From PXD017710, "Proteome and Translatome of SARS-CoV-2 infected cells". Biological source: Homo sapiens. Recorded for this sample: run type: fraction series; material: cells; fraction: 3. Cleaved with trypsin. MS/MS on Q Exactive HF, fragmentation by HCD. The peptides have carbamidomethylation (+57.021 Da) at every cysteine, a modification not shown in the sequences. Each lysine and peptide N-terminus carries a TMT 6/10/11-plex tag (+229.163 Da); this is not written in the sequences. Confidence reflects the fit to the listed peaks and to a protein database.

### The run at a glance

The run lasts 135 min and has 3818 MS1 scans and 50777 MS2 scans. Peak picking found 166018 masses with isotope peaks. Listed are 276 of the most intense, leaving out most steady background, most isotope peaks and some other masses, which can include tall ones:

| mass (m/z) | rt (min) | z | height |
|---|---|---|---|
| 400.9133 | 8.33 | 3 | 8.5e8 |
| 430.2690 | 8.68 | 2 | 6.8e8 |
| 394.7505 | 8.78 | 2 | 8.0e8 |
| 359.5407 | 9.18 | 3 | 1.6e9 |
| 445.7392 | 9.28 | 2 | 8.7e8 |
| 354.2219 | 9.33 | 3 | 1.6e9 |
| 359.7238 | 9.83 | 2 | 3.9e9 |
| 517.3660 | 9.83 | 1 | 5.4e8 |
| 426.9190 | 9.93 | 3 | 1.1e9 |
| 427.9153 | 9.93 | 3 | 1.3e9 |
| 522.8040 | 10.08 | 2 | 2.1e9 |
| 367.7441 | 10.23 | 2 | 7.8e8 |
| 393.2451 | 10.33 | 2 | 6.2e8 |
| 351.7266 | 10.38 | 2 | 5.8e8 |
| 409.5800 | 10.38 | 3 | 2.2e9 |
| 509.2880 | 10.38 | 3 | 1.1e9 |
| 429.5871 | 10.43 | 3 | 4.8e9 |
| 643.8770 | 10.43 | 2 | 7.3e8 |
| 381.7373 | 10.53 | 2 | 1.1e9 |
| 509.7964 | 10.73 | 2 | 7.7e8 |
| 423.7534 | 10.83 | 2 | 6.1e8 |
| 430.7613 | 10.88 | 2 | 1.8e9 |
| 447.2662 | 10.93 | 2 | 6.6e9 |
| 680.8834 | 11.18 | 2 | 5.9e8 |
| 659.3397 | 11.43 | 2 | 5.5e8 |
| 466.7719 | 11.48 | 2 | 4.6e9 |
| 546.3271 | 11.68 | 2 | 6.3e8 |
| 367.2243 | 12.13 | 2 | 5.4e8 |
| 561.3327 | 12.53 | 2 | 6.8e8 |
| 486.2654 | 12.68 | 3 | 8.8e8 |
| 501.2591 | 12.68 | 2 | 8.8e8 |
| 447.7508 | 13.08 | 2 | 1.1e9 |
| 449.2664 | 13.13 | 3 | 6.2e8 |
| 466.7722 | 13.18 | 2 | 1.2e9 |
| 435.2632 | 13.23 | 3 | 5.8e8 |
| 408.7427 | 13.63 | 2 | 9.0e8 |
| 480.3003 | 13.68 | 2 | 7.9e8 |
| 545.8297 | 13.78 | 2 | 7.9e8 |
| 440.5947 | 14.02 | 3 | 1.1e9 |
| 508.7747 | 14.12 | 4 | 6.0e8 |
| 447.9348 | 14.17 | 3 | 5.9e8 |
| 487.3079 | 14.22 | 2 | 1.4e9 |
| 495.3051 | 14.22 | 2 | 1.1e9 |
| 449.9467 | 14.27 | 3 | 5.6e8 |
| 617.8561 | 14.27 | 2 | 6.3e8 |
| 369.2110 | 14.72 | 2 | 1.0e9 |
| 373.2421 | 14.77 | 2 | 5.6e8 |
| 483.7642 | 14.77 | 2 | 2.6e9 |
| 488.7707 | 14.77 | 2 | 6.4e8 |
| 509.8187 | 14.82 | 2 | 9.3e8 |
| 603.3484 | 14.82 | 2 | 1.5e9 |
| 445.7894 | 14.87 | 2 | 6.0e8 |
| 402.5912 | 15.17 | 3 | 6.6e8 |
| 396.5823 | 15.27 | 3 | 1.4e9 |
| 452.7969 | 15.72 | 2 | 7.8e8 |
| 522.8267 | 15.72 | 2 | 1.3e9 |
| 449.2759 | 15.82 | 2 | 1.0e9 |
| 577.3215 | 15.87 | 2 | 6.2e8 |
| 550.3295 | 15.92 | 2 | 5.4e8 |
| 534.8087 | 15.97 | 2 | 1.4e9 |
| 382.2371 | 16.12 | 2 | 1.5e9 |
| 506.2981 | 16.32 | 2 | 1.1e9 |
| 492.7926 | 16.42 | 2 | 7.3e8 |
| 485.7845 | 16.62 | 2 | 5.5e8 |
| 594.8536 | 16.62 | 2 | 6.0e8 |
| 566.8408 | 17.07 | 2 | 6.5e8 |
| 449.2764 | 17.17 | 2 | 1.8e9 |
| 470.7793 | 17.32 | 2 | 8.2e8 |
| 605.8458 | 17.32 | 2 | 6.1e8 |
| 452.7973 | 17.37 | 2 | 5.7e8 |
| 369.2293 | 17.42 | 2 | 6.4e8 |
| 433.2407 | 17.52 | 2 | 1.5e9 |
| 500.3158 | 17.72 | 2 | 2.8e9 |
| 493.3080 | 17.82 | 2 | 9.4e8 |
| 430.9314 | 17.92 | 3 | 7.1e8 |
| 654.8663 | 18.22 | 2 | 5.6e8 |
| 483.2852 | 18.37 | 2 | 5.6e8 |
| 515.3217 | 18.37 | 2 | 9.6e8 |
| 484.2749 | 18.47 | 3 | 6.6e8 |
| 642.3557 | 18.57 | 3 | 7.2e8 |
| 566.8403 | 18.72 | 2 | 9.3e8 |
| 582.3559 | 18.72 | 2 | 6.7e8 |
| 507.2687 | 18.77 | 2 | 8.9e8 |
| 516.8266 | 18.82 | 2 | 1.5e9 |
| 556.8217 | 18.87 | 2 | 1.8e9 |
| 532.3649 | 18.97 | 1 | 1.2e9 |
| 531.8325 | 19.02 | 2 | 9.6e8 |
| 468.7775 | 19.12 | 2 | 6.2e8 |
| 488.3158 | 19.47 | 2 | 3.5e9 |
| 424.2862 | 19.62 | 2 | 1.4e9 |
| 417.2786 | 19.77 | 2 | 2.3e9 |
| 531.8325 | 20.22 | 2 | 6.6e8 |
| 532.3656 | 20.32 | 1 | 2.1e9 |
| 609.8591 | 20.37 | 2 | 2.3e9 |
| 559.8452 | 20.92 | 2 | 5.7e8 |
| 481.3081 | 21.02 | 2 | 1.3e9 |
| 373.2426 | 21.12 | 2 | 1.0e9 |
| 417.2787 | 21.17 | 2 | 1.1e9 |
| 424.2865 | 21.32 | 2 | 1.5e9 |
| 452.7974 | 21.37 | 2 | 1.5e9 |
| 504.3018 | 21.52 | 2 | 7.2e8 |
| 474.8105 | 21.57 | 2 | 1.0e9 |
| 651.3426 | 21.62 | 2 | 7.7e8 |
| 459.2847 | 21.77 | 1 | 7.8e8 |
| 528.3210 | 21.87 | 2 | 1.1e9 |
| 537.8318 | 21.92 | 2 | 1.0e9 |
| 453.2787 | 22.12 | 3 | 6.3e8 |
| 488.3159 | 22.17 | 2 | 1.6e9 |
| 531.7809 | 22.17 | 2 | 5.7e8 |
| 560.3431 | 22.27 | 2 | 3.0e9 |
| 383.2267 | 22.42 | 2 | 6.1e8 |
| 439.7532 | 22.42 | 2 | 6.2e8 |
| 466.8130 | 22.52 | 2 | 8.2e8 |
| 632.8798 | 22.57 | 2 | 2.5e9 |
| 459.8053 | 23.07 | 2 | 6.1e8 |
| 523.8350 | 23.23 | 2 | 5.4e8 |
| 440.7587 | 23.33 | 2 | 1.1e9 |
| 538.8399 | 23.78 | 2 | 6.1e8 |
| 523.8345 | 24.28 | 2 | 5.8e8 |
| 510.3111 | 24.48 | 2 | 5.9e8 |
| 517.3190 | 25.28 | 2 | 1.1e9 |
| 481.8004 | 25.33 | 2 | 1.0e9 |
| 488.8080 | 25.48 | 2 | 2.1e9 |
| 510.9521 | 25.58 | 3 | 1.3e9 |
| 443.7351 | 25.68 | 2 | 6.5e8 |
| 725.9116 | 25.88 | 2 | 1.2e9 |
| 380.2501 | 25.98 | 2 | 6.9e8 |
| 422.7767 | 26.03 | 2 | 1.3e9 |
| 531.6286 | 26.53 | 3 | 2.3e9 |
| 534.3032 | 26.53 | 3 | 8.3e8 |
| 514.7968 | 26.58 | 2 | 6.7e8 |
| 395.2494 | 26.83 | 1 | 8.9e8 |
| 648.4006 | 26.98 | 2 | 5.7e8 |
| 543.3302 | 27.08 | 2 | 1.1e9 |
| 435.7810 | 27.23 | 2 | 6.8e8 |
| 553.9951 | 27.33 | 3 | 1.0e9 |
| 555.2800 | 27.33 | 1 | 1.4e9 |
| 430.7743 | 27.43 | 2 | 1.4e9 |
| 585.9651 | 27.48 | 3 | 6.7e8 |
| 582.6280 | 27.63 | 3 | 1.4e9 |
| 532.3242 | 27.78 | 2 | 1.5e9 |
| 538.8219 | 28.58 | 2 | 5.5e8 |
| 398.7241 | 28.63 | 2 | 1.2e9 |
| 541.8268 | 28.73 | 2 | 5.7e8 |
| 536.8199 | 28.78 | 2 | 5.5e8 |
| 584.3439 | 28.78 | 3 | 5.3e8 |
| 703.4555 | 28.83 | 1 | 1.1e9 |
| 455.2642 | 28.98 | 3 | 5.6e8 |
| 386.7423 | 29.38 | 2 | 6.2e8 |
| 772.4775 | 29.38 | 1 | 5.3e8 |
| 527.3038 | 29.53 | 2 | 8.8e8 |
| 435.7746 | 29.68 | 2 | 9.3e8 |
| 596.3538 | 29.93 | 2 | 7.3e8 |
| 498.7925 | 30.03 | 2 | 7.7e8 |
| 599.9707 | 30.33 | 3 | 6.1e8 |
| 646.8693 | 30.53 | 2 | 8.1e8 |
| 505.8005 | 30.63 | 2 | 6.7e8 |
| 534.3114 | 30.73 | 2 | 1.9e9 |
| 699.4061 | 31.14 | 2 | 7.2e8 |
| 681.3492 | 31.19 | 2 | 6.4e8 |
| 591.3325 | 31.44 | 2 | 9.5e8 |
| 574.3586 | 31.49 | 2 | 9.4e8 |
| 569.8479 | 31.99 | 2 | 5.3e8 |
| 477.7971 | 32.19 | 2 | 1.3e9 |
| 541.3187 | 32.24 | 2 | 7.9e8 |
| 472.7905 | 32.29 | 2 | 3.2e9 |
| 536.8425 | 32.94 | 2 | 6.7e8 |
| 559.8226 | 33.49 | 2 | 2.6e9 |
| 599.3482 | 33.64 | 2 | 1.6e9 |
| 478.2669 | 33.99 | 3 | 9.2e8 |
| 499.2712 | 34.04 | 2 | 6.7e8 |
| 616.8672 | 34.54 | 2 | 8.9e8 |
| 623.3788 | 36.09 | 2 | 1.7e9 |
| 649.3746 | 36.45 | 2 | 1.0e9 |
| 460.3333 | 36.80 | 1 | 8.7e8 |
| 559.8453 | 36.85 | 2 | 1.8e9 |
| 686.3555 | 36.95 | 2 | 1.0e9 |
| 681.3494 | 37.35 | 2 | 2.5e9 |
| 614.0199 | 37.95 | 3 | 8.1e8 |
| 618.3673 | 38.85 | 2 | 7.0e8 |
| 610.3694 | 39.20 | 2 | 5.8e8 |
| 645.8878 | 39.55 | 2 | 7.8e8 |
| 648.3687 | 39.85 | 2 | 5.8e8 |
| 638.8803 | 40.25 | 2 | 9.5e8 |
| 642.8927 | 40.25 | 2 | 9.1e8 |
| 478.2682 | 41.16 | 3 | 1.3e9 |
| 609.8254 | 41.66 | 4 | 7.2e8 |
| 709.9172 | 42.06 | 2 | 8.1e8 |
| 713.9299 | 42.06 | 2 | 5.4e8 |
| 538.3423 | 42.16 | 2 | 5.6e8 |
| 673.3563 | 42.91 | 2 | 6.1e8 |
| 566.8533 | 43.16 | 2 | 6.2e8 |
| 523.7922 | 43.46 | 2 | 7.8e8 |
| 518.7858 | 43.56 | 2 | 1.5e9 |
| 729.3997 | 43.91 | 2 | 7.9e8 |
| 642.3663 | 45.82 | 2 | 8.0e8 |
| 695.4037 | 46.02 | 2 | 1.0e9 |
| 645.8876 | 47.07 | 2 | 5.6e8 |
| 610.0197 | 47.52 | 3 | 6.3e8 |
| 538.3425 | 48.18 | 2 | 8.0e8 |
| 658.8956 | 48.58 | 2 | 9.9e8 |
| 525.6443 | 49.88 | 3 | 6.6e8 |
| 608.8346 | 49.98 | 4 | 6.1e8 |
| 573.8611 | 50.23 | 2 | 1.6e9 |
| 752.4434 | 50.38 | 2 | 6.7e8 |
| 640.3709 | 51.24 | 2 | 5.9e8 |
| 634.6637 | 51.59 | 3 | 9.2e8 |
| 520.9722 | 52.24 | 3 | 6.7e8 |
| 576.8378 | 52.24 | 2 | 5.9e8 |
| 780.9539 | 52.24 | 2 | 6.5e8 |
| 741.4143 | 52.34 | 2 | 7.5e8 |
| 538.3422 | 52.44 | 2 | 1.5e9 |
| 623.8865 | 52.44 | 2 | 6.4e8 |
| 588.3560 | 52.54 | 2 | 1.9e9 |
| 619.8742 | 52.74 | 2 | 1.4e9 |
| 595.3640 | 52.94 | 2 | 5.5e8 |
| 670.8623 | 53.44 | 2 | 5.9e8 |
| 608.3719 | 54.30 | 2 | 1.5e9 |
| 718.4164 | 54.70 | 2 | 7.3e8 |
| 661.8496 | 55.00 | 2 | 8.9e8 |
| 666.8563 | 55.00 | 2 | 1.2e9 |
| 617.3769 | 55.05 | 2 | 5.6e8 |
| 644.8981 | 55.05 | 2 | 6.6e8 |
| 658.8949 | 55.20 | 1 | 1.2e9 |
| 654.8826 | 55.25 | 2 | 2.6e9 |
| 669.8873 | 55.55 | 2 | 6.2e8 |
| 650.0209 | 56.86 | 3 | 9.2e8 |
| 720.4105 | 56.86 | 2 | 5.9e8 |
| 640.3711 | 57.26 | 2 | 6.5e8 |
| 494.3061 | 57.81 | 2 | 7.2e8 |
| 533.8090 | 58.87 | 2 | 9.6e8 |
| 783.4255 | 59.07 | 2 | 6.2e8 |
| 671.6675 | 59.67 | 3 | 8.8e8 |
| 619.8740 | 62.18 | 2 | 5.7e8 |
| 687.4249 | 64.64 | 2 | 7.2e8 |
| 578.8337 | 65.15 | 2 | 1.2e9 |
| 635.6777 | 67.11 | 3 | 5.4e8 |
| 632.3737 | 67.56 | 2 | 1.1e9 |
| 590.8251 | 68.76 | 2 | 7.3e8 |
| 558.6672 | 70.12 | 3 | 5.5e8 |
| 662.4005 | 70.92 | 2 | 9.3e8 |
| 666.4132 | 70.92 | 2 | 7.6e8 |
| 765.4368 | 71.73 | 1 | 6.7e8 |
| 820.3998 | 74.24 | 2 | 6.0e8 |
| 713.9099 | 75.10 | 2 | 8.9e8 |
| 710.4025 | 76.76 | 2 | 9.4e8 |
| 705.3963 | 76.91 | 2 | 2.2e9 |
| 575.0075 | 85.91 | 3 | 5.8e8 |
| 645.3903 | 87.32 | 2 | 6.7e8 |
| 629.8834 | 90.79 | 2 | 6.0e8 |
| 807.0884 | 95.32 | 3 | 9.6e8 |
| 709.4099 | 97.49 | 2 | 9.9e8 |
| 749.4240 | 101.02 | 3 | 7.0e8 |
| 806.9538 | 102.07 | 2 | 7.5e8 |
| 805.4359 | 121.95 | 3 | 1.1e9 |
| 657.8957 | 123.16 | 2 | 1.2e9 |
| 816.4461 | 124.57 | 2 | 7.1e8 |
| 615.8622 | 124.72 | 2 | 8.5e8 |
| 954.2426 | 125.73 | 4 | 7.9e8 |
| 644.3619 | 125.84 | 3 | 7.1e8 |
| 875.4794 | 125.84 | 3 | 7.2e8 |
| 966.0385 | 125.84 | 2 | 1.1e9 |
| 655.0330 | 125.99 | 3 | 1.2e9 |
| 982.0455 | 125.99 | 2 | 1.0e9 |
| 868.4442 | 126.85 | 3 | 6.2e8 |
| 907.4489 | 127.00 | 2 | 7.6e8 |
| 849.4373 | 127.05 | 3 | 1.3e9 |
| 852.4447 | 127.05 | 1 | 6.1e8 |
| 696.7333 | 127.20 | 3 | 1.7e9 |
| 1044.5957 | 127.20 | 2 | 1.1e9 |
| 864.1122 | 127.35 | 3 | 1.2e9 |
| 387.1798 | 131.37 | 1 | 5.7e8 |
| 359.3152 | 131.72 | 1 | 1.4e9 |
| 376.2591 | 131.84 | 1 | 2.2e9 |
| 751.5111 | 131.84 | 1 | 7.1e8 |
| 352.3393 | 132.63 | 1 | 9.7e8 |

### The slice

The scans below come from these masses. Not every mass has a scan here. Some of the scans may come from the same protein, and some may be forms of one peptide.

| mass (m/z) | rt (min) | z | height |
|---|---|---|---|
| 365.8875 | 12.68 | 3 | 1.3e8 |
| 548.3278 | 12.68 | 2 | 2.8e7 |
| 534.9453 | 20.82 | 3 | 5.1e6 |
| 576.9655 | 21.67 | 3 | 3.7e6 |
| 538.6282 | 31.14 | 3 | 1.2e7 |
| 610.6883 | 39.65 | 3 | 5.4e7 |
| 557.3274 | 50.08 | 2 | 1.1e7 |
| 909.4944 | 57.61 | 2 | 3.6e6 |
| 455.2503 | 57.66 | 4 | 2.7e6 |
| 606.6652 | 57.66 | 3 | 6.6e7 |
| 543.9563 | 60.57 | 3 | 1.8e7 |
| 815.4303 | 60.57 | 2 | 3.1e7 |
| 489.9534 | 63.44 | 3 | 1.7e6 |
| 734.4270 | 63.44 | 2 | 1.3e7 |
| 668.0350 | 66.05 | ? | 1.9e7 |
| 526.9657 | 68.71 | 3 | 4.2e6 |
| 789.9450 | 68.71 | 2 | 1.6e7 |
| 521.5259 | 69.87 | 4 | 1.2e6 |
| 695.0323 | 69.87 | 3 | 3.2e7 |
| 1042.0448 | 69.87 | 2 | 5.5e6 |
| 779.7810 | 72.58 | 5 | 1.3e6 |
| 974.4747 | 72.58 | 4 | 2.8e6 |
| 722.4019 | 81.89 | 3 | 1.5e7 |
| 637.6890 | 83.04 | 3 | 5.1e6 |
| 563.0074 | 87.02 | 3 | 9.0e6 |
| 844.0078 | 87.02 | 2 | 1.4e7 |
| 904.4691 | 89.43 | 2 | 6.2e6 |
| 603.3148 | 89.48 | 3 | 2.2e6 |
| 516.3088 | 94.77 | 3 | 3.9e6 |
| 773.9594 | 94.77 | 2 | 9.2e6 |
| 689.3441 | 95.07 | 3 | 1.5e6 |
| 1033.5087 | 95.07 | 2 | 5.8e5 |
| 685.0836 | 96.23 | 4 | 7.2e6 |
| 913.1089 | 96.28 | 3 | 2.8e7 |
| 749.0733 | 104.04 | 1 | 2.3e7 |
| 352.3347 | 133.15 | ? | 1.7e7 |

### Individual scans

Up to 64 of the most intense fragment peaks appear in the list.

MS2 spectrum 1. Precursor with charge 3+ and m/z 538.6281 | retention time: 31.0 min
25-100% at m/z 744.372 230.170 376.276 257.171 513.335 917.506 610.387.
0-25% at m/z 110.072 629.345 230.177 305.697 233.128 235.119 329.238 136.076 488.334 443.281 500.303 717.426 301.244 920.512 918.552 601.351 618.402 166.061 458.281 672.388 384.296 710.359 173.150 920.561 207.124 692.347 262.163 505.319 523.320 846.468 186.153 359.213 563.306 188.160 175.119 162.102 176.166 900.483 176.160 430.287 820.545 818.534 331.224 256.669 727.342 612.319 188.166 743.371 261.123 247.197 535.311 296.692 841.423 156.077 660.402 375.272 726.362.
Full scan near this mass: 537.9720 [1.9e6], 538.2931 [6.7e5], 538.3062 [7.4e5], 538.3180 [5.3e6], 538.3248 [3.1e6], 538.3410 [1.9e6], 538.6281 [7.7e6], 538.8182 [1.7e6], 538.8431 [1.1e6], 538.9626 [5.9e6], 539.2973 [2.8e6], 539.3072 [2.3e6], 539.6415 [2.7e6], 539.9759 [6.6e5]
Ranked matches:
1. VNGEDPYPHK (confident)
Assigned peaks:
110.072	immonium H
136.076	immonium Y
207.124	internal PH-CO
230.170	intact tag
233.128	internal PY-CO
235.119	internal PH
257.171	y2(2+)
261.123	internal PY
301.244	a1
305.697	y3(2+)
329.238	b1
376.276	y1
443.281	b2
500.303	b3
513.335	y2
601.351	a4
610.387	y3
612.319	b4-NH3
629.345	b4
726.362	b5-H2O
727.342	b5-NH3
744.372	b5
841.423	b6

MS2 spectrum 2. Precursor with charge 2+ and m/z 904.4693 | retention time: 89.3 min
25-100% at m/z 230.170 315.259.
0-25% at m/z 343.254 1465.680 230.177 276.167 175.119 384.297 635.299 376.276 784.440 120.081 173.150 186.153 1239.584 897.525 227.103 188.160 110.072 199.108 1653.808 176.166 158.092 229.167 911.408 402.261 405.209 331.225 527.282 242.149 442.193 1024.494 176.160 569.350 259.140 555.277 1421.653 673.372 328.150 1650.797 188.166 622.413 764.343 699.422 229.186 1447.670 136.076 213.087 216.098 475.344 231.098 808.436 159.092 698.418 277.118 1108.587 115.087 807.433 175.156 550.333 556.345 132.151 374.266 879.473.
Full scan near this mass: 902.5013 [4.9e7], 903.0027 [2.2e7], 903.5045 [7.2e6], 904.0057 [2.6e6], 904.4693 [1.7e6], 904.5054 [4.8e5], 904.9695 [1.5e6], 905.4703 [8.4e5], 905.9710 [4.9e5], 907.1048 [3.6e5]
Ranked matches:
1. LPETNLFETEETR (confident)
Assigned peaks:
120.081	immonium F
158.092	y1-NH3
175.119	y1
230.170	intact tag
259.140	y2-NH3
276.167	y2
315.259	a1
328.150	internal PET
343.254	b1
405.209	y3
442.193	internal PETN
555.277	internal PETNL
569.350	b3
635.299	y5
764.343	y6
784.440	b5
897.525	b6
911.408	y7
1024.494	y8
1239.584	y10
1447.670	y12-H2O
1465.680	y12

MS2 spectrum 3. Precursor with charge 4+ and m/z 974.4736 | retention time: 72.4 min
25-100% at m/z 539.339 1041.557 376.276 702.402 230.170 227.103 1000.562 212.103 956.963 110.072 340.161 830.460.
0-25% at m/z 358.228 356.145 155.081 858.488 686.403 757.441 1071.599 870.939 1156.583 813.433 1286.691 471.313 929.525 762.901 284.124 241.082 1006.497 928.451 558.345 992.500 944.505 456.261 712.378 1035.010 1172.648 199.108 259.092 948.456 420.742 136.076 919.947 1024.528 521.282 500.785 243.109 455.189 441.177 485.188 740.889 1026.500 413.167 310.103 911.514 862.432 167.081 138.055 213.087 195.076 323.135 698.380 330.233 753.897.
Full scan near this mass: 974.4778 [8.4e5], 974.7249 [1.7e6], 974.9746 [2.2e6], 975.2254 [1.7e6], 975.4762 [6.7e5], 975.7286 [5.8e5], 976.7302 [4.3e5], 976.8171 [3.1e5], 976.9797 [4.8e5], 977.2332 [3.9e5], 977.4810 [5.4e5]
Ranked matches:
1. QLSQATAAATNHTTDN[+0.9840]GVGPEEESVDPNQYYK (confident)
Assigned peaks:
110.072	immonium H
136.076	immonium Y
155.081	internal GP
199.108	internal PE-CO
212.103	internal PN
213.087	internal DP
227.103	internal PE
230.170	intact tag
241.082	internal EE-H2O
243.109	internal NQ
259.092	internal EE
284.124	internal GPE
330.233	a1
340.161	internal HTT
356.145	internal PEE
358.228	b1
376.276	y1
413.167	internal GPEE
455.189	internal QYY
471.313	b2
485.188	internal PEEE
521.282	y6(2+)
539.339	y2
558.345	b3
686.403	b4
702.402	y3
712.378	b12(2+)
753.897	b13-H2O(2+)
757.441	b5
762.901	b13(2+)
813.433	b14(2+)
830.460	y4
858.488	b6
862.432	b15-NH3(2+)
870.939	b15(2+)
911.514	b7-H2O
919.947	b16-NH3(2+)
928.451	b16(2+)
929.525	b7
944.505	y5
948.456	b17-NH3(2+)
956.963	b17(2+)
1000.562	b8
1006.497	b18(2+)
1024.528	y6-NH3
1026.500	b19-NH3(2+)
1035.010	b19(2+)
1041.557	y6
1071.599	b9
1156.583	y7
1172.648	b10
1286.691	b11

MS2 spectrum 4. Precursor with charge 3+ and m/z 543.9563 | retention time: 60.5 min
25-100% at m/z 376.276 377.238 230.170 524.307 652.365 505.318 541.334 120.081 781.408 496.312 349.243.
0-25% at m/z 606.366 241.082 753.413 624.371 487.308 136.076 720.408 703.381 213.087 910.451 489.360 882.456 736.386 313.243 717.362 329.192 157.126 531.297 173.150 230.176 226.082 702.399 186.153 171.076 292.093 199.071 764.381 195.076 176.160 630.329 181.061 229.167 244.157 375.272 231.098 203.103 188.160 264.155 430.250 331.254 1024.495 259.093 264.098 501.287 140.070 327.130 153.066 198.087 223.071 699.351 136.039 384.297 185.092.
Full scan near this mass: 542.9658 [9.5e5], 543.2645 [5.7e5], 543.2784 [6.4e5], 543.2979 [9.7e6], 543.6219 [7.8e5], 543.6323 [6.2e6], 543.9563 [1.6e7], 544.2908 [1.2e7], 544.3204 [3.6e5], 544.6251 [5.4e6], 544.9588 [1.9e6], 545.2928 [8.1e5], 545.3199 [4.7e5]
Ranked matches:
1. FFQEENTEK (confident)
Assigned peaks:
120.081	immonium F
203.103	internal TE-CO
213.087	internal TE-H2O
230.170	intact tag
231.098	internal TE
241.082	internal EE-H2O
244.157	y2-H2O(2+)
259.093	internal EE
349.243	a1
376.276	y1
377.238	b1
487.308	y2-H2O
496.312	a2
505.318	y2
524.307	b2
606.366	y3
624.371	a3
652.365	b3
702.399	y4-H2O
703.381	y4-NH3
720.408	y4
753.413	a4
764.381	b4-NH3
781.408	b4
882.456	a5
910.451	b5
1024.495	b6

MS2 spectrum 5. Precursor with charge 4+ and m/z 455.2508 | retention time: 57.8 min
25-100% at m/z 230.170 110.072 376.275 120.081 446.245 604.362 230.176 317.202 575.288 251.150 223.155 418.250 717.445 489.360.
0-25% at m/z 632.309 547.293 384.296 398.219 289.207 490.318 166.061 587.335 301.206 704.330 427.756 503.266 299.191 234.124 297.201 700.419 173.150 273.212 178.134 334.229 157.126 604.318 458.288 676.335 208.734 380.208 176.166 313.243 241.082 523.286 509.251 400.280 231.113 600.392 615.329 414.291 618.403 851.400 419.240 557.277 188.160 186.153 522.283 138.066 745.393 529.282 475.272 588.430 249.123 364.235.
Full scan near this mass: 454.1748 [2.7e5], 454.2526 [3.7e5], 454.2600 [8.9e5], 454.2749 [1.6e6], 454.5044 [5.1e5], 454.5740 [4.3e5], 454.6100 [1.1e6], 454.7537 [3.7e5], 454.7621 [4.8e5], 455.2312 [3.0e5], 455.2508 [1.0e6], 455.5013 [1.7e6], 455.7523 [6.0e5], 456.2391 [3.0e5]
Ranked matches:
1. SEEEFIHINNK (confident)
Assigned peaks:
110.072	immonium H
120.081	immonium F
223.155	internal IH-CO
230.170	intact tag
251.150	internal IH
289.207	a1
317.202	b1
364.235	internal IHI
376.275	y1
398.219	internal FIH
418.250	a2
419.240	y5-NH3(2+)
427.756	y5(2+)
446.245	b2
490.318	y2
547.293	a3
557.277	b3-H2O
575.288	b3
587.335	y3-NH3
604.362	y3
676.335	a4
700.419	y4-NH3
704.330	b4
717.445	y4
851.400	b5

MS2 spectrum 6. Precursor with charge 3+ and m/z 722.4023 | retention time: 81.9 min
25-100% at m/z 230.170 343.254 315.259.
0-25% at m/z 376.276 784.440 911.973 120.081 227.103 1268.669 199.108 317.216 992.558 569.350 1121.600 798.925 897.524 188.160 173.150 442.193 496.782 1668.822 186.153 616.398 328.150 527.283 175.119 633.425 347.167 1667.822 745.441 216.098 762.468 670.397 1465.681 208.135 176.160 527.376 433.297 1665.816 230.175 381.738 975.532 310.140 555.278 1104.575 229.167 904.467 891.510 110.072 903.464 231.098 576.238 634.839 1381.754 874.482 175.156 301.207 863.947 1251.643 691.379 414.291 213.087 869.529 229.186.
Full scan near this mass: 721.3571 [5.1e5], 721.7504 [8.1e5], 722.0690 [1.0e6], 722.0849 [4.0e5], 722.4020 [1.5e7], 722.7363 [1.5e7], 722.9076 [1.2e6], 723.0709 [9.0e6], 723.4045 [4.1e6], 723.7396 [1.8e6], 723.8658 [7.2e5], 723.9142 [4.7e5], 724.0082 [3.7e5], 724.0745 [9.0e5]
Against scan 2, this peptide measures about 357.26 Da heavier. The peaks in common include that scan's b1, b3, b5 and b6. Moved by the same mass: scan 2's y2 to 633.425 (y3 here), y3 to 762.468 (y4 here), y5 to 992.558 (y6 here), y6 to 1121.600 (y7 here), y7 to 1268.669 (y8 here).
Ranked matches:
1. LPETNLFETEETRK (confident)
Assigned peaks:
120.081	immonium F
199.108	internal PE-CO
213.087	internal ET-H2O
216.098	internal TN
227.103	internal PE
230.170	intact tag
231.098	internal ET
310.140	internal PET-H2O
315.259	a1
317.216	y3(2+)
328.150	internal PET
343.254	b1
376.276	y1
381.738	y4(2+)
442.193	internal PETN
496.782	y6(2+)
555.278	internal PETNL
569.350	b3
616.398	y3-NH3
633.425	y3
634.839	y8(2+)
670.397	b4
691.379	y9(2+)
745.441	y4-NH3
762.468	y4
784.440	b5
798.925	y11(2+)
869.529	a6
874.482	y5-NH3
891.510	y5
897.524	b6
903.464	y13-NH3(2+)
911.973	y13(2+)
975.532	y6-NH3
992.558	y6
1104.575	y7-NH3
1121.600	y7
1251.643	y8-NH3
1268.669	y8
1381.754	y9

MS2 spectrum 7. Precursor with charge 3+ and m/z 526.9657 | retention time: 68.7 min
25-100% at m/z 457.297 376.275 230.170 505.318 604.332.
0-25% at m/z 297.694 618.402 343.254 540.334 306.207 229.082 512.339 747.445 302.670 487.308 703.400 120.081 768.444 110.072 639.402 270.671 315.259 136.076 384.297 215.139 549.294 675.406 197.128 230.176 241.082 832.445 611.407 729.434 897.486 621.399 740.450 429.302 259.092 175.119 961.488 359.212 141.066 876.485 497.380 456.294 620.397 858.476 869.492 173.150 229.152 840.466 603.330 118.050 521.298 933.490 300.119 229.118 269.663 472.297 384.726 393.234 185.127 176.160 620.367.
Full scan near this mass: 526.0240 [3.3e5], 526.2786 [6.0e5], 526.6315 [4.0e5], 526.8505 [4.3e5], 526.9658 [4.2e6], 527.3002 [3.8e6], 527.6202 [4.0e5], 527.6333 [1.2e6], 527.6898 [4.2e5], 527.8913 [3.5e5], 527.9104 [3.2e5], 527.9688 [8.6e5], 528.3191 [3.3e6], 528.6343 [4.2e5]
Ranked matches:
1. INM[+15.9949]VEELEK (confident)
Assigned peaks:
229.118	internal VE
230.170	intact tag
241.082	internal EE-H2O
259.092	internal EE
315.259	a1
343.254	b1
376.275	y1
429.302	a2
457.297	b2
487.308	y2-H2O
505.318	y2
540.334	b3-CH4SO
604.332	b3
618.402	y3
639.402	b4-CH4SO
675.406	a4
703.400	b4
729.434	y4-H2O
747.445	y4
768.444	b5-CH4SO
832.445	b5
858.476	y5-H2O
876.485	y5
897.486	b6-CH4SO
933.490	a6
961.488	b6

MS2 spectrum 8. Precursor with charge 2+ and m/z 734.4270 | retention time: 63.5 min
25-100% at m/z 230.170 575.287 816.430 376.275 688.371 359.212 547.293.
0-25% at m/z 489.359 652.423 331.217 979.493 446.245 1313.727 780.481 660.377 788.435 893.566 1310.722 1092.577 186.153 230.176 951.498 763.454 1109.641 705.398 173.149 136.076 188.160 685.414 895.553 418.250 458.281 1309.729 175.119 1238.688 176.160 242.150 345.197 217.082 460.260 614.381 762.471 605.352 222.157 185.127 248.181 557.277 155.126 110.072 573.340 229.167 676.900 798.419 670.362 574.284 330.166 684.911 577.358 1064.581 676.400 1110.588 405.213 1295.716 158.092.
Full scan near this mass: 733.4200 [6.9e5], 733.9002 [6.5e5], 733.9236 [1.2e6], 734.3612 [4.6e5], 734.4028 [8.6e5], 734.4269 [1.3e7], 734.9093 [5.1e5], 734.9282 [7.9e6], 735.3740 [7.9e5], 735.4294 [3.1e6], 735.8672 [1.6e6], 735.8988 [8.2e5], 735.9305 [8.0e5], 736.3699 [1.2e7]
Ranked matches:
1. ESEIQYLK (confident)
Assigned peaks:
136.076	immonium Y
217.082	internal SE
230.170	intact tag
242.150	internal IQ
330.166	internal SEI
331.217	a1
359.212	b1
376.275	y1
405.213	internal IQY
418.250	a2
446.245	b2
489.359	y2
547.293	a3
557.277	b3-H2O
575.287	b3
652.423	y3
660.377	a4
670.362	b4-H2O
688.371	b4
762.471	y4-H2O
763.454	y4-NH3
780.481	y4
788.435	a5
798.419	b5-H2O
816.430	b5
893.566	y5
951.498	a6
979.493	b6
1064.581	a7
1092.577	b7
1109.641	y7

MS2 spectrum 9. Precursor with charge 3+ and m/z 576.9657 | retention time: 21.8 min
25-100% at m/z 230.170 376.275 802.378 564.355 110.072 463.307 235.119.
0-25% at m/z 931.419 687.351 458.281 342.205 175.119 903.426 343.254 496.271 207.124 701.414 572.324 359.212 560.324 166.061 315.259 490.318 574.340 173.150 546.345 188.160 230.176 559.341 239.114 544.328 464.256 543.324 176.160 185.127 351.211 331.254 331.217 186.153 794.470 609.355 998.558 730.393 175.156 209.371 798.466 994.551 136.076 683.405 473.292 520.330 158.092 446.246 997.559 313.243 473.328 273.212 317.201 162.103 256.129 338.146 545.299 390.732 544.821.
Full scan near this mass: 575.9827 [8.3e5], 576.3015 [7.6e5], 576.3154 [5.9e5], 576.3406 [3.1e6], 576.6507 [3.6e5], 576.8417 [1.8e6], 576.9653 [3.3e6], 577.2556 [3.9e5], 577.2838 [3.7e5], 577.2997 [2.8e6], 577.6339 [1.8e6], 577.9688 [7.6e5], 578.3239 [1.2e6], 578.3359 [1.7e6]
Ranked matches:
1. IDNDDEPHTSK (confident)
Assigned peaks:
110.072	immonium H
207.124	internal PH-CO
230.170	intact tag
235.119	internal PH
239.114	internal HT
315.259	a1
342.205	y4-H2O(2+)
343.254	b1
351.211	y4(2+)
376.275	y1
390.732	y5-H2O(2+)
458.281	b2
463.307	y2
464.256	y6(2+)
544.328	a3
546.345	y3-H2O
564.355	y3
572.324	b3
683.405	y4-H2O
687.351	b4
701.414	y4
798.466	y5
802.378	b5
903.426	a6
931.419	b6

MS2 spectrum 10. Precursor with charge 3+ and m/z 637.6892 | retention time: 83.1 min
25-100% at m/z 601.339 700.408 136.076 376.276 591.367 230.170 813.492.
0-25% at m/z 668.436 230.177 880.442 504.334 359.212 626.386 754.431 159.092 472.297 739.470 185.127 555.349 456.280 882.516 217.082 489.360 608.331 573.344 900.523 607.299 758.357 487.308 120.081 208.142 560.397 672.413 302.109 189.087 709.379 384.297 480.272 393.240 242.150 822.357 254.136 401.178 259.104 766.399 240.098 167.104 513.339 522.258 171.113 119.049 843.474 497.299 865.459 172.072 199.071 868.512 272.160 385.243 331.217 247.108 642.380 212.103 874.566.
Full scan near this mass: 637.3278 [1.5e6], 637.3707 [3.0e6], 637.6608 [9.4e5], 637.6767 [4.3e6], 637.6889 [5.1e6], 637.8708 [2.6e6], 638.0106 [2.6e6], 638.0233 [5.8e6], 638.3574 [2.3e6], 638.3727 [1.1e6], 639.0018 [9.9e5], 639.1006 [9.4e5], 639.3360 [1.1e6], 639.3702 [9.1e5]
Ranked matches:
1. ELEVLSEQYSQK (confident)
Assigned peaks:
136.076	immonium Y
189.087	internal SE-CO
199.071	internal SE-H2O
217.082	internal SE
230.170	intact tag
331.217	a1
359.212	b1
376.276	y1
472.297	b2
487.308	y2-NH3
504.334	y2
573.344	a3
591.367	y3
601.339	b3
672.413	a4
700.408	b4
754.431	y4
813.492	b5
865.459	y5-NH3
882.516	b6-H2O
900.523	b6

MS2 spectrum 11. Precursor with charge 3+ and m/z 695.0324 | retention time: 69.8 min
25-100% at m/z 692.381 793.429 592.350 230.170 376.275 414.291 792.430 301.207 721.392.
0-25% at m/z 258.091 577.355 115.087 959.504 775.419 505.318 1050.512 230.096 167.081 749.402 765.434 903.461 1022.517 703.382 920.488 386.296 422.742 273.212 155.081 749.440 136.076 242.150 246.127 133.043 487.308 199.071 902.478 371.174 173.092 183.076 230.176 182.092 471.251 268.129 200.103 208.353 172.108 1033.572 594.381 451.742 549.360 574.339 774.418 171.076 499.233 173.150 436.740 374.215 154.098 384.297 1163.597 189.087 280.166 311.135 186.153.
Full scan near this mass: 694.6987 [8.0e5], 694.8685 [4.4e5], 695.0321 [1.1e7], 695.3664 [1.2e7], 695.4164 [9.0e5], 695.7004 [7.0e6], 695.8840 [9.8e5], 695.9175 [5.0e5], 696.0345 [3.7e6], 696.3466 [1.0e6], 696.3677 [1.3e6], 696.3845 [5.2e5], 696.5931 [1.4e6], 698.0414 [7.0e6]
Ranked matches:
1. AIYDTPCIQAESEK (confident)
Assigned peaks:
133.043	immonium C(cam)
136.076	immonium Y
172.108	internal QA-CO
200.103	internal QA
230.096	internal PC-CO
230.170	intact tag
242.150	internal IQ
258.091	internal PC
273.212	a1
301.207	b1
371.174	internal PCI
376.275	y1
386.296	a2
414.291	b2
451.742	y6-H2O(2+)
487.308	y2-H2O
499.233	internal PCIQ
505.318	y2
549.360	a3
574.339	y3-H2O
577.355	b3
592.350	y3
692.381	b4
703.382	y4-H2O
721.392	y4
765.434	a5
774.418	y5-H2O
775.419	b5-H2O
792.430	y5
793.429	b5
902.478	y6-H2O
903.461	y6-NH3
920.488	y6
1022.517	a7
1033.572	y7
1050.512	b7
1163.597	b8

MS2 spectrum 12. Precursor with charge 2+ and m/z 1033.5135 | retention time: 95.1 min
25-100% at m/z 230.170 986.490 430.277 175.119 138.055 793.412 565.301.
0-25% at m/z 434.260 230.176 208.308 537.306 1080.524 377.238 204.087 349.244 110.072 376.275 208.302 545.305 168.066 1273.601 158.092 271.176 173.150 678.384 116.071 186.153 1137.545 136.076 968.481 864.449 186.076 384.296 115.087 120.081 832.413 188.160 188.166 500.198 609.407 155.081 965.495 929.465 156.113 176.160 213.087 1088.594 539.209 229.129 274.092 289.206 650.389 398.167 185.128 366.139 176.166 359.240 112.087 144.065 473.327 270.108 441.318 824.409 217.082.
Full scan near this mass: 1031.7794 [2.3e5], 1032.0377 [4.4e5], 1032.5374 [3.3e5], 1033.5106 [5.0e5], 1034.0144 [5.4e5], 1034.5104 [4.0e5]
Ranked matches:
1. FGMLDATDGPGTEDAALR (fairly confident)
Assigned peaks:
112.087	immonium R-NH3
120.081	immonium F
155.081	internal GP
158.092	y1-NH3
175.119	y1
185.128	internal AL
217.082	internal TD
230.170	intact tag
270.108	internal DGP
271.176	y2-NH3
349.244	a1
359.240	y3
377.238	b1
430.277	y4
434.260	b2
500.198	internal PGTED
537.306	a3
545.305	y5
565.301	b3
650.389	a4
678.384	b4
793.412	b5
832.413	y8
864.449	b6
929.465	y9
965.495	b7
968.481	y10-H2O
986.490	y10
1080.524	b8
1137.545	b9
1273.601	y13

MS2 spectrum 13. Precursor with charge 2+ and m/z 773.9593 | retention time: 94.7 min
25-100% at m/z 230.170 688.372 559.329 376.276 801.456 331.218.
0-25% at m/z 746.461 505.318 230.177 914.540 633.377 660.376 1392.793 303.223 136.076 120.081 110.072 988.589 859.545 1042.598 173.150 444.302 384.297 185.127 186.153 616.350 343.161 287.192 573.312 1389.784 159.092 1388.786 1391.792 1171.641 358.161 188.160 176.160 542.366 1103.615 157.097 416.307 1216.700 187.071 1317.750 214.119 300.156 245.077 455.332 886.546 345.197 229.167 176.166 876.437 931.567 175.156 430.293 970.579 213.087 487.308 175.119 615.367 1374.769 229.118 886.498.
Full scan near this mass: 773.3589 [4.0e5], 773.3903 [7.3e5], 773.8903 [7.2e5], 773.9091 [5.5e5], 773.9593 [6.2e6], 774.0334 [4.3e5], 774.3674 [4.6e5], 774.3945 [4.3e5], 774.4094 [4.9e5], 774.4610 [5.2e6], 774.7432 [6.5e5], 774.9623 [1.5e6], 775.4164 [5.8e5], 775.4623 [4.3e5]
Ranked matches:
1. TLDEILQEK (confident)
Assigned peaks:
229.118	internal LD
230.170	intact tag
245.077	internal DE
303.223	a1
331.218	b1
358.161	internal LDE
376.276	y1
416.307	a2
444.302	b2
487.308	y2-H2O
505.318	y2
559.329	b3
615.367	y3-H2O
616.350	y3-NH3
633.377	y3
660.376	a4
688.372	b4
746.461	y4
801.456	b5
859.545	y5
886.546	a6
914.540	b6
970.579	y6-H2O
988.589	y6
1042.598	b7
1103.615	y7
1171.641	b8
1216.700	y8

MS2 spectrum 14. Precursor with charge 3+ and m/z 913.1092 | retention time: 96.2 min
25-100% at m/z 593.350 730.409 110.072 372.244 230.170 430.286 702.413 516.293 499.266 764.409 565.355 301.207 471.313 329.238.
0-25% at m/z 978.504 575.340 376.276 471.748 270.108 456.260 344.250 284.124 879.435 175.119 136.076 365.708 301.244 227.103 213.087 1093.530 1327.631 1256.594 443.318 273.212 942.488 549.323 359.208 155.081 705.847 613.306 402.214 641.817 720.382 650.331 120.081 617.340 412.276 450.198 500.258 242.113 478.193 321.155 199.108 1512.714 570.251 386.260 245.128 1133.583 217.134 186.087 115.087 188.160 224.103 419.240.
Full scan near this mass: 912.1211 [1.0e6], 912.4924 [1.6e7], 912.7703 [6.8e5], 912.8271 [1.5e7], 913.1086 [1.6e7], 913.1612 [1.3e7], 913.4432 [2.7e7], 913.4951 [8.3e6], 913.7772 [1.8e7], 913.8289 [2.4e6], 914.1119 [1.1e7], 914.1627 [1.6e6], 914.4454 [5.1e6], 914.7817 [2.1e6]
Ranked matches:
1. VTYHPDGPEGQAYDVDFTPPFR (confident)
Assigned peaks:
110.072	immonium H
120.081	immonium F
136.076	immonium Y
155.081	internal GP
175.119	y1
186.087	internal GQ
199.108	internal TP
213.087	internal PD
217.134	internal PF-CO
227.103	internal PE
230.170	intact tag
245.128	internal PF
270.108	internal PDG
284.124	internal GPE
301.244	a1
329.238	b1
365.708	b4(2+)
402.214	y3-NH3
412.276	b2-H2O
419.240	y3
430.286	b2
471.748	b6(2+)
478.193	internal QAYD
499.266	y4-NH3
500.258	b7(2+)
516.293	y4
565.355	a3
575.340	b3-H2O
593.350	b3
613.306	b9(2+)
617.340	y5
641.817	b10(2+)
702.413	a4
705.847	b11(2+)
730.409	b4
764.409	y6
879.435	y7
942.488	b6
978.504	y8
1093.530	y9
1256.594	y10
1327.631	y11
1512.714	y13

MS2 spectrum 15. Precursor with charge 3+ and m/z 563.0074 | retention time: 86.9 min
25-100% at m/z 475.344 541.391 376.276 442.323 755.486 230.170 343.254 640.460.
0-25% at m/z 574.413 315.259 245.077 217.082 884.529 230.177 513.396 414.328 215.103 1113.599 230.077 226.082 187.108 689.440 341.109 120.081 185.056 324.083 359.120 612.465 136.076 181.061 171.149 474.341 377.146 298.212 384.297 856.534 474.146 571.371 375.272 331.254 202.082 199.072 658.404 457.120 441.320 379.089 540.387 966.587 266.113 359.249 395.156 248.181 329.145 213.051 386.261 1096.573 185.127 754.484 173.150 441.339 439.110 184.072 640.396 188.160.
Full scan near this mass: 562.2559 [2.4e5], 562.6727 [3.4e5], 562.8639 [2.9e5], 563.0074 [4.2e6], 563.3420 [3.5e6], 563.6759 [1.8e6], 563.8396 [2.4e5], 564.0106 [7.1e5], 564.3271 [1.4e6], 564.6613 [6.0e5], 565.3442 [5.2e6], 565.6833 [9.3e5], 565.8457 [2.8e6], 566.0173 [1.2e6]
Ranked matches:
1. LVVVDENDVVK (confident)
Assigned peaks:
187.108	internal VD-CO
202.082	internal ND-CO
215.103	internal VD
217.082	internal DE-CO
230.077	internal ND
230.170	intact tag
245.077	internal DE
298.212	internal VVV
315.259	a1
329.145	internal NDV
341.109	internal DEN-H2O
343.254	b1
359.120	internal DEN
359.249	y1-NH3
376.276	y1
414.328	a2
442.323	b2
474.146	internal DEND
475.344	y2
513.396	a3
541.391	b3
574.413	y3
612.465	a4
640.460	b4
689.440	y4
755.486	b5
856.534	a6
884.529	b6
1096.573	b8-NH3
1113.599	b8

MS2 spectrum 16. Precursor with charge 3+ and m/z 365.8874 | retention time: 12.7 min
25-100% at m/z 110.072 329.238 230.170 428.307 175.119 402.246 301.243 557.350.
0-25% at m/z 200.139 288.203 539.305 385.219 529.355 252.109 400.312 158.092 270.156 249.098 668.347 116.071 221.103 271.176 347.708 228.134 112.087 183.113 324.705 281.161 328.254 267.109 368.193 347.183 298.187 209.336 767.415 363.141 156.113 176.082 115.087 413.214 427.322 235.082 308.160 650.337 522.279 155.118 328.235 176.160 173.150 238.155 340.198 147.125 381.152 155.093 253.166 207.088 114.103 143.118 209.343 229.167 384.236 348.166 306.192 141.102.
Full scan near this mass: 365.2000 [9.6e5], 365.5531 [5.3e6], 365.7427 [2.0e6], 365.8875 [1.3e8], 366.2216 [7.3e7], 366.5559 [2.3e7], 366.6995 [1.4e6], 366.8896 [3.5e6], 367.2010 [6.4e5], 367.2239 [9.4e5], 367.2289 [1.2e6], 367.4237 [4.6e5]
Ranked matches:
1. VVEHNIR (confident)
Assigned peaks:
110.072	immonium H
112.087	immonium R-NH3
158.092	y1-NH3
175.119	y1
200.139	internal NI-CO
228.134	internal NI
230.170	intact tag
249.098	internal EH-H2O
252.109	internal HN
267.109	internal EH
270.156	y4(2+)
271.176	y2-NH3
288.203	y2
301.243	a1
329.238	b1
347.708	b4(2+)
363.141	internal EHN-H2O
381.152	internal EHN
384.236	y3-H2O
385.219	y3-NH3
400.312	a2
402.246	y3
428.307	b2
522.279	y4-NH3
529.355	a3
539.305	y4
557.350	b3
650.337	y5-H2O
668.347	y5
767.415	y6

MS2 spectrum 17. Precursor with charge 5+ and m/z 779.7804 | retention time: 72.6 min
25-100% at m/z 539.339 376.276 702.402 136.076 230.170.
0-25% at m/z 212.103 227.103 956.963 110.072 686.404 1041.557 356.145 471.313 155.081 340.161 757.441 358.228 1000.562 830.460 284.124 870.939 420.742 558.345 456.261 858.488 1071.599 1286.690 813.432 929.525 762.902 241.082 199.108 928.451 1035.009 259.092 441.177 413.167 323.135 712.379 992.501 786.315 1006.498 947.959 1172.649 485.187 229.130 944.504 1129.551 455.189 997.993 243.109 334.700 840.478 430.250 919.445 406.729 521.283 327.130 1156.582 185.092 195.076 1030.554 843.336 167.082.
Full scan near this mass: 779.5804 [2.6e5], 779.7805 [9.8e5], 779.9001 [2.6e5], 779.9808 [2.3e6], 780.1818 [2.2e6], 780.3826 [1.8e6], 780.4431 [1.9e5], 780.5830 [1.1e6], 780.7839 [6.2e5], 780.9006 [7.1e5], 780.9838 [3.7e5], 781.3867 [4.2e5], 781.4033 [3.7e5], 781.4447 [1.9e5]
Same neutral mass as scan 3, at another charge and at about the same time. Recurring here: that scan's y1, y2, y3, y4, y5, y6, y6(2+) and y7.
Ranked matches:
1. QLSQATAAATNHTTDN[+0.9840]GVGPEEESVDPNQYYK (fairly confident)
Assigned peaks:
110.072	immonium H
136.076	immonium Y
155.081	internal GP
199.108	internal PE-CO
212.103	internal PN
227.103	internal PE
230.170	intact tag
241.082	internal EE-H2O
243.109	internal NQ
259.092	internal EE
284.124	internal GPE
327.130	internal DPN
340.161	internal HTT
356.145	internal PEE
358.228	b1
376.276	y1
413.167	internal GPEE
455.189	internal HTTD
471.313	b2
485.187	internal PEEE
521.283	y6(2+)
539.339	y2
558.345	b3
686.404	b4
702.402	y3
712.379	b12(2+)
757.441	b5
762.902	b13(2+)
813.432	b14(2+)
830.460	y4
840.478	b6-H2O
858.488	b6
870.939	b15(2+)
919.445	b16-H2O(2+)
928.451	b16(2+)
929.525	b7
944.504	y5
947.959	b17-H2O(2+)
956.963	b17(2+)
997.993	b18-NH3(2+)
1000.562	b8
1006.498	b18(2+)
1035.009	b19(2+)
1041.557	y6
1071.599	b9
1156.582	y7
1172.649	b10
1286.690	b11

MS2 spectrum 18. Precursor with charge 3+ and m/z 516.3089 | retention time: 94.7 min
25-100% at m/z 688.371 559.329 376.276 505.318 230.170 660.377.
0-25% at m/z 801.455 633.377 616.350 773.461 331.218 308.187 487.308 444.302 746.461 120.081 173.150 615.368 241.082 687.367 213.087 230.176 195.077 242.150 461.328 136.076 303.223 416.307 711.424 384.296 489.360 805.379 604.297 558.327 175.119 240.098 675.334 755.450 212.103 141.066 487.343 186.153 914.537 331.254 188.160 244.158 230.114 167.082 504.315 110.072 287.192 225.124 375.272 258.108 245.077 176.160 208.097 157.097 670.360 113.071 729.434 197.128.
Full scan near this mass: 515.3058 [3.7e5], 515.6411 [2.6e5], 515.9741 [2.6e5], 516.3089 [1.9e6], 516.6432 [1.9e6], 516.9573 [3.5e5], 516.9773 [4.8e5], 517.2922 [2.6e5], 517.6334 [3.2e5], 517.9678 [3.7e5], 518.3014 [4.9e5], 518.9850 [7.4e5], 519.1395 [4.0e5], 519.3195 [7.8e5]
Same neutral mass as scan 13, in a different charge state and at about the same time. Shared peaks include that scan's b3, b4, b5, b6, y1, y2, y3 and y4.
Ranked matches:
1. TLDEILQEK (confident)
Assigned peaks:
230.114	internal QE-CO
230.170	intact tag
240.098	internal QE-H2O
242.150	internal LQ
244.158	y2-H2O(2+)
245.077	internal DE
258.108	internal QE
303.223	a1
308.187	y3-H2O(2+)
331.218	b1
376.276	y1
416.307	a2
444.302	b2
487.308	y2-H2O
505.318	y2
559.329	b3
615.368	y3-H2O
616.350	y3-NH3
633.377	y3
660.377	a4
670.360	b4-H2O
688.371	b4
729.434	y4-NH3
746.461	y4
773.461	a5
801.455	b5
914.537	b6

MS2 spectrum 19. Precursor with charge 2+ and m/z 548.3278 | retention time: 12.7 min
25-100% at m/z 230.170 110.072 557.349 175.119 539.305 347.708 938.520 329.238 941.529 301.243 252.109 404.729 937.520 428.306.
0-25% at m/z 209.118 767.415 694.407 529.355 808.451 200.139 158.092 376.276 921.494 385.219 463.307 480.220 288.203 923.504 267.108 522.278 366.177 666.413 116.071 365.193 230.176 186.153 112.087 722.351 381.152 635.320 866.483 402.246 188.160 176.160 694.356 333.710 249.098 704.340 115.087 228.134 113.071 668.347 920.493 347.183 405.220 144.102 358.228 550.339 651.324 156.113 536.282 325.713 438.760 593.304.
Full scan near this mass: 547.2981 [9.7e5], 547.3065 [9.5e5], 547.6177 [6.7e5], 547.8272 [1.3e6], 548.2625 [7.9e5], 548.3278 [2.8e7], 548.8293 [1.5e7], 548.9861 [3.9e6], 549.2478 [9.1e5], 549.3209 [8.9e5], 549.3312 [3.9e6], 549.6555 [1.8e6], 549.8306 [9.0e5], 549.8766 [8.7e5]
Same neutral mass as scan 16, in a different charge state and at about the same time. Recurring here: that scan's b3, b4(2+), y1, y2, y3, y4, y5 and y6.
Ranked matches:
1. VVEHNIR (confident)
Assigned peaks:
110.072	immonium H
112.087	immonium R-NH3
158.092	y1-NH3
175.119	y1
200.139	internal NI-CO
228.134	internal NI
230.170	intact tag
249.098	internal EH-H2O
252.109	internal HN
267.108	internal EH
288.203	y2
301.243	a1
329.238	b1
347.708	b4(2+)
365.193	internal HNI
366.177	internal VEH
381.152	internal EHN
385.219	y3-NH3
402.246	y3
404.729	b5(2+)
428.306	b2
480.220	internal VEHN
522.278	y4-NH3
529.355	a3
539.305	y4
557.349	b3
651.324	y5-NH3
666.413	a4
668.347	y5
694.407	b4
767.415	y6
808.451	b5

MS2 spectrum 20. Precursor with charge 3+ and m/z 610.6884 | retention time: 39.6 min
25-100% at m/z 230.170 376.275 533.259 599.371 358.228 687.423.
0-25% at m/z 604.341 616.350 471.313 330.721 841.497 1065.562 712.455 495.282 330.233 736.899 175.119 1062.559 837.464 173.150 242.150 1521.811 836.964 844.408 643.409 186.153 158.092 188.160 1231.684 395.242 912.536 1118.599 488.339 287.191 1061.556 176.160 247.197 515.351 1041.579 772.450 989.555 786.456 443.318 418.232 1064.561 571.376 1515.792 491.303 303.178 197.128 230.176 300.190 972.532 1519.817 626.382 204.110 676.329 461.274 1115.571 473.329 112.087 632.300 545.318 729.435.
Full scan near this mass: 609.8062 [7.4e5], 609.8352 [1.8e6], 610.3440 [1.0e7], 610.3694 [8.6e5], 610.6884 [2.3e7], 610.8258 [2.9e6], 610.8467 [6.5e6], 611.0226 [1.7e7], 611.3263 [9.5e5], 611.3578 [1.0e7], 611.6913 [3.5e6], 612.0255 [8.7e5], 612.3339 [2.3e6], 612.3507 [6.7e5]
Ranked matches:
1. QLQLEAEEQRK (confident)
Assigned peaks:
112.087	immonium R-NH3
230.170	intact tag
242.150	internal LQ
330.233	a1
330.721	y3(2+)
358.228	b1
376.275	y1
395.242	y4(2+)
443.318	a2
471.313	b2
495.282	y6(2+)
515.351	y2-NH3
571.376	a3
599.371	b3
616.350	y8(2+)
643.409	y3-NH3
712.455	b4
772.450	y4-NH3
841.497	b5
912.536	b6
972.532	y6-NH3
989.555	y6
1041.579	b7
1118.599	y7
1231.684	y8

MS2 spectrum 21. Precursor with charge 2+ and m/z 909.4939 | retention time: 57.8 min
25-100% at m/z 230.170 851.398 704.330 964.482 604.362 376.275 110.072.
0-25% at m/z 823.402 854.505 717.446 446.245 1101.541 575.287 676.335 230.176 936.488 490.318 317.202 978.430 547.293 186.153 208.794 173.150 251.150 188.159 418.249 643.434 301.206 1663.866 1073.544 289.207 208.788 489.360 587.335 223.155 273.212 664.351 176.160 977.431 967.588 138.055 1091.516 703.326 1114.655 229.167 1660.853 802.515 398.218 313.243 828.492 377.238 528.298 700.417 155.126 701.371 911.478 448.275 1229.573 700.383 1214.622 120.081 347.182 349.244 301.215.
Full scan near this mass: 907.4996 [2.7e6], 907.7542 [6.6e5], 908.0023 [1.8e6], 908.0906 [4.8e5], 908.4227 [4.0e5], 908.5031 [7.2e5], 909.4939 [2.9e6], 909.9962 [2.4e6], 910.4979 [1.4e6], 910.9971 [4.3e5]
The same neutral mass as scan 5, in a different charge state and at about the same time. Shared peaks include scan 5's b2, b3, b4, b5, y1, y2, y3 and y4.
Ranked matches:
1. SEEEFIHINNK (confident)
Assigned peaks:
110.072	immonium H
120.081	immonium F
223.155	internal IH-CO
230.170	intact tag
251.150	internal IH
289.207	a1
317.202	b1
376.275	y1
398.218	internal FIH
418.249	a2
446.245	b2
490.318	y2
547.293	a3
575.287	b3
587.335	y3-NH3
604.362	y3
676.335	a4
700.417	y4-NH3
704.330	b4
717.446	y4
823.402	a5
851.398	b5
854.505	y5
936.488	a6
964.482	b6
967.588	y6
1073.544	a7
1101.541	b7
1114.655	y7
1214.622	b8

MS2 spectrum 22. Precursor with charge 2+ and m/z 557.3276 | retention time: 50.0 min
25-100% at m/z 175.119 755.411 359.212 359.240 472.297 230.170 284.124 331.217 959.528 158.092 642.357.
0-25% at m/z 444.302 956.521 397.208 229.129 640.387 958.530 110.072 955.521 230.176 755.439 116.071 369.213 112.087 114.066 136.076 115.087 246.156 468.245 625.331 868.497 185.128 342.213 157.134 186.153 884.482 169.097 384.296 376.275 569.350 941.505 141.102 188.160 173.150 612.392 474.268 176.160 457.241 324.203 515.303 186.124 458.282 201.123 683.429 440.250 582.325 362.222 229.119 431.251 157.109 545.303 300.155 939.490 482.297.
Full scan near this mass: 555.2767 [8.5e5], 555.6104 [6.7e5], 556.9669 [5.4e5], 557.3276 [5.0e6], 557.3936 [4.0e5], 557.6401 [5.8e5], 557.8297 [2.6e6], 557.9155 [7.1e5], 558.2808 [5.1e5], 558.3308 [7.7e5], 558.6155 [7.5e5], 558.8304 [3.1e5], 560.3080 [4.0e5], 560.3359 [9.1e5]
Ranked matches:
1. ELPADLAR (confident)
Assigned peaks:
112.087	immonium R-NH3
141.102	internal PA-CO
157.109	y1-H2O
157.134	internal LA-CO
158.092	y1-NH3
169.097	internal PA
175.119	y1
185.128	internal LA
201.123	internal DL-CO
229.119	internal DL
229.129	y2-NH3
230.170	intact tag
246.156	y2
284.124	internal PAD
300.155	internal ADL
331.217	a1
342.213	y3-NH3
359.212	b1
359.240	y3
397.208	internal LPAD
444.302	a2
457.241	y4-NH3
468.245	internal PADLA
472.297	b2
474.268	y4
545.303	y5
569.350	b3
612.392	a4
625.331	y6-NH3
640.387	b4
642.357	y6
755.411	b5
755.439	y7
868.497	b6

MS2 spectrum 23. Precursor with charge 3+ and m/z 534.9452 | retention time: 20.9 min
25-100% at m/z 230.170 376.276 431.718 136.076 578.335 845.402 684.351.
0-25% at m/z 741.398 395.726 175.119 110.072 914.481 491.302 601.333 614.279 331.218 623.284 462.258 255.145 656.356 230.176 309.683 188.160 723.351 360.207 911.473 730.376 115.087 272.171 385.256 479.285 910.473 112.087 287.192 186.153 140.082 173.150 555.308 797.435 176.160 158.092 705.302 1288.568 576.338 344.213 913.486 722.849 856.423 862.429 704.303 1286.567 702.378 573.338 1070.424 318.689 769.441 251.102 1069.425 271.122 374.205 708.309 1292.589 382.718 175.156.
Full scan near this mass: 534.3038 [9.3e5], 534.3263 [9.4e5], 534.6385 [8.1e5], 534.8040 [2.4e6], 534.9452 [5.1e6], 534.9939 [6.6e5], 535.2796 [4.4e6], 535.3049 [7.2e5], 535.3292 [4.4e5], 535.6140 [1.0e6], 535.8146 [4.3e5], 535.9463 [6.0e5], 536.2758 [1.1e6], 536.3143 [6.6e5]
Ranked matches:
1. TMREDYSDK (confident)
Assigned peaks:
112.087	immonium R-NH3
136.076	immonium Y
230.170	intact tag
251.102	internal YS
309.683	b3(2+)
331.218	b1
374.205	b4(2+)
376.276	y1
431.718	b5(2+)
462.258	b2
491.302	y2
578.335	y3
601.333	b3-NH3
614.279	b8(2+)
730.376	b4-NH3
741.398	y4
845.402	b5-NH3
856.423	y5
862.429	b5

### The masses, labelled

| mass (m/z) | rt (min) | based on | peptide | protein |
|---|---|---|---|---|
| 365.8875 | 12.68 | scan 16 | VVEHNIR | PSMD12 |
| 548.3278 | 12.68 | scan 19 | VVEHNIR | PSMD12 |
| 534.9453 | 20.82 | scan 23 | TMREDYSDK | CDK11A (or a close relative) |
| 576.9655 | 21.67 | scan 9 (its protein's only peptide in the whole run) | IDNDDEPHTSK | PPIP5K2 (rests on one peptide) |
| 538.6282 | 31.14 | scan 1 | VNGEDPYPHK | KARS1 |
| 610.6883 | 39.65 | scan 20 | QLQLEAEEQRK | LRRC47 |
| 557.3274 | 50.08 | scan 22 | ELPADLAR | LRRC47 |
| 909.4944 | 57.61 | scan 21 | SEEEFIHINNK | KARS1 |
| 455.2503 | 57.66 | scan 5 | SEEEFIHINNK | KARS1 |
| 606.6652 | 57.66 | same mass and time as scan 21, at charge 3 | SEEEFIHINNK | KARS1 |
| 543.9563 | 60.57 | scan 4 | FFQEENTEK | PSMD12 |
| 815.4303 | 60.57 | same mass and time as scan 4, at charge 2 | FFQEENTEK | PSMD12 |
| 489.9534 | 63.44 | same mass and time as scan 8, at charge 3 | ESEIQYLK | MPRIP |
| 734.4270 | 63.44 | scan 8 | ESEIQYLK | MPRIP |
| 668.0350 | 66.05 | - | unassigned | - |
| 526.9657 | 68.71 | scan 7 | INM[+15.9949]VEELEK | KARS1 |
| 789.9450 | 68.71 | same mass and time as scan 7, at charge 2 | INM[+15.9949]VEELEK | KARS1 |
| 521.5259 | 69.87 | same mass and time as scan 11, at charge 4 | AIYDTPCIQAESEK | PSMD12 |
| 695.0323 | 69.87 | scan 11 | AIYDTPCIQAESEK | PSMD12 |
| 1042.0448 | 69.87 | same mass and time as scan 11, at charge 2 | AIYDTPCIQAESEK | PSMD12 |
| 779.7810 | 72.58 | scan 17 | QLSQATAAATNHTTDN[+0.9840]GVGPEEESVDPNQYYK | KARS1 |
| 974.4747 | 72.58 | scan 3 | QLSQATAAATNHTTDN[+0.9840]GVGPEEESVDPNQYYK | KARS1 |
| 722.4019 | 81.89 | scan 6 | LPETNLFETEETRK | KARS1 |
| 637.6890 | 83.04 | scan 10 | ELEVLSEQYSQK | MPRIP |
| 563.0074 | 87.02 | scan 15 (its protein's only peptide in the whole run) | LVVVDENDVVK | PRKAG1 (rests on one peptide) |
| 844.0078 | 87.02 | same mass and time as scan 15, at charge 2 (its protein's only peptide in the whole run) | LVVVDENDVVK | PRKAG1 (rests on one peptide) |
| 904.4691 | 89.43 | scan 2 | LPETNLFETEETR | KARS1 |
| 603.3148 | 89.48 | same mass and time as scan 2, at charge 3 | LPETNLFETEETR | KARS1 |
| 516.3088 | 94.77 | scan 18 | TLDEILQEK | CDK11A (or a close relative) |
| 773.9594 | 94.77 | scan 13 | TLDEILQEK | CDK11A (or a close relative) |
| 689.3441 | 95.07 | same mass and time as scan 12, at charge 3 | FGMLDATDGPGTEDAALR | MPRIP |
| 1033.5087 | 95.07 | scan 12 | FGMLDATDGPGTEDAALR | MPRIP |
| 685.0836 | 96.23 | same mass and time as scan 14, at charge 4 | VTYHPDGPEGQAYDVDFTPPFR | KARS1 |
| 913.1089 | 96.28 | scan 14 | VTYHPDGPEGQAYDVDFTPPFR | KARS1 |
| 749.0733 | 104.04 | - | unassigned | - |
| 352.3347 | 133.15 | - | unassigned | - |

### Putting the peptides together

- Scans 1, 2, 3, 5, 6, 7, 14, 17 and 21: 7 peptides of Lysine--tRNA ligase (KARS1, Q15046). These scans cover residues 47-78, 89-98, 165-175, 371-392, 394-402 and 408-421 of its 597 residues.
- Scans 4, 11, 16 and 19: 3 peptides of 26S proteasome non-ATPase regulatory subunit 12 (PSMD12, O00232). These scans cover residues 213-221, 249-262 and 358-364 of its 456 residues.
- Scans 8, 10 and 12: 3 peptides of Myosin phosphatase Rho-interacting protein (MPRIP, Q6WCQ1). These scans cover residues 596-613, 819-830 and 910-917 of its 1025 residues.
- Scans 13, 18 and 23: 2 peptides of Cyclin-dependent kinase 11A (CDK11A, Q9UQ88). These scans cover residues 12-20 and 205-213 of its 783 residues. Each could also come from a close relative.
- Scans 20 and 22: 2 peptides of Leucine-rich repeat-containing protein 47 (LRRC47, Q8N1G4). These scans cover residues 143-150 and 415-425 of its 583 residues.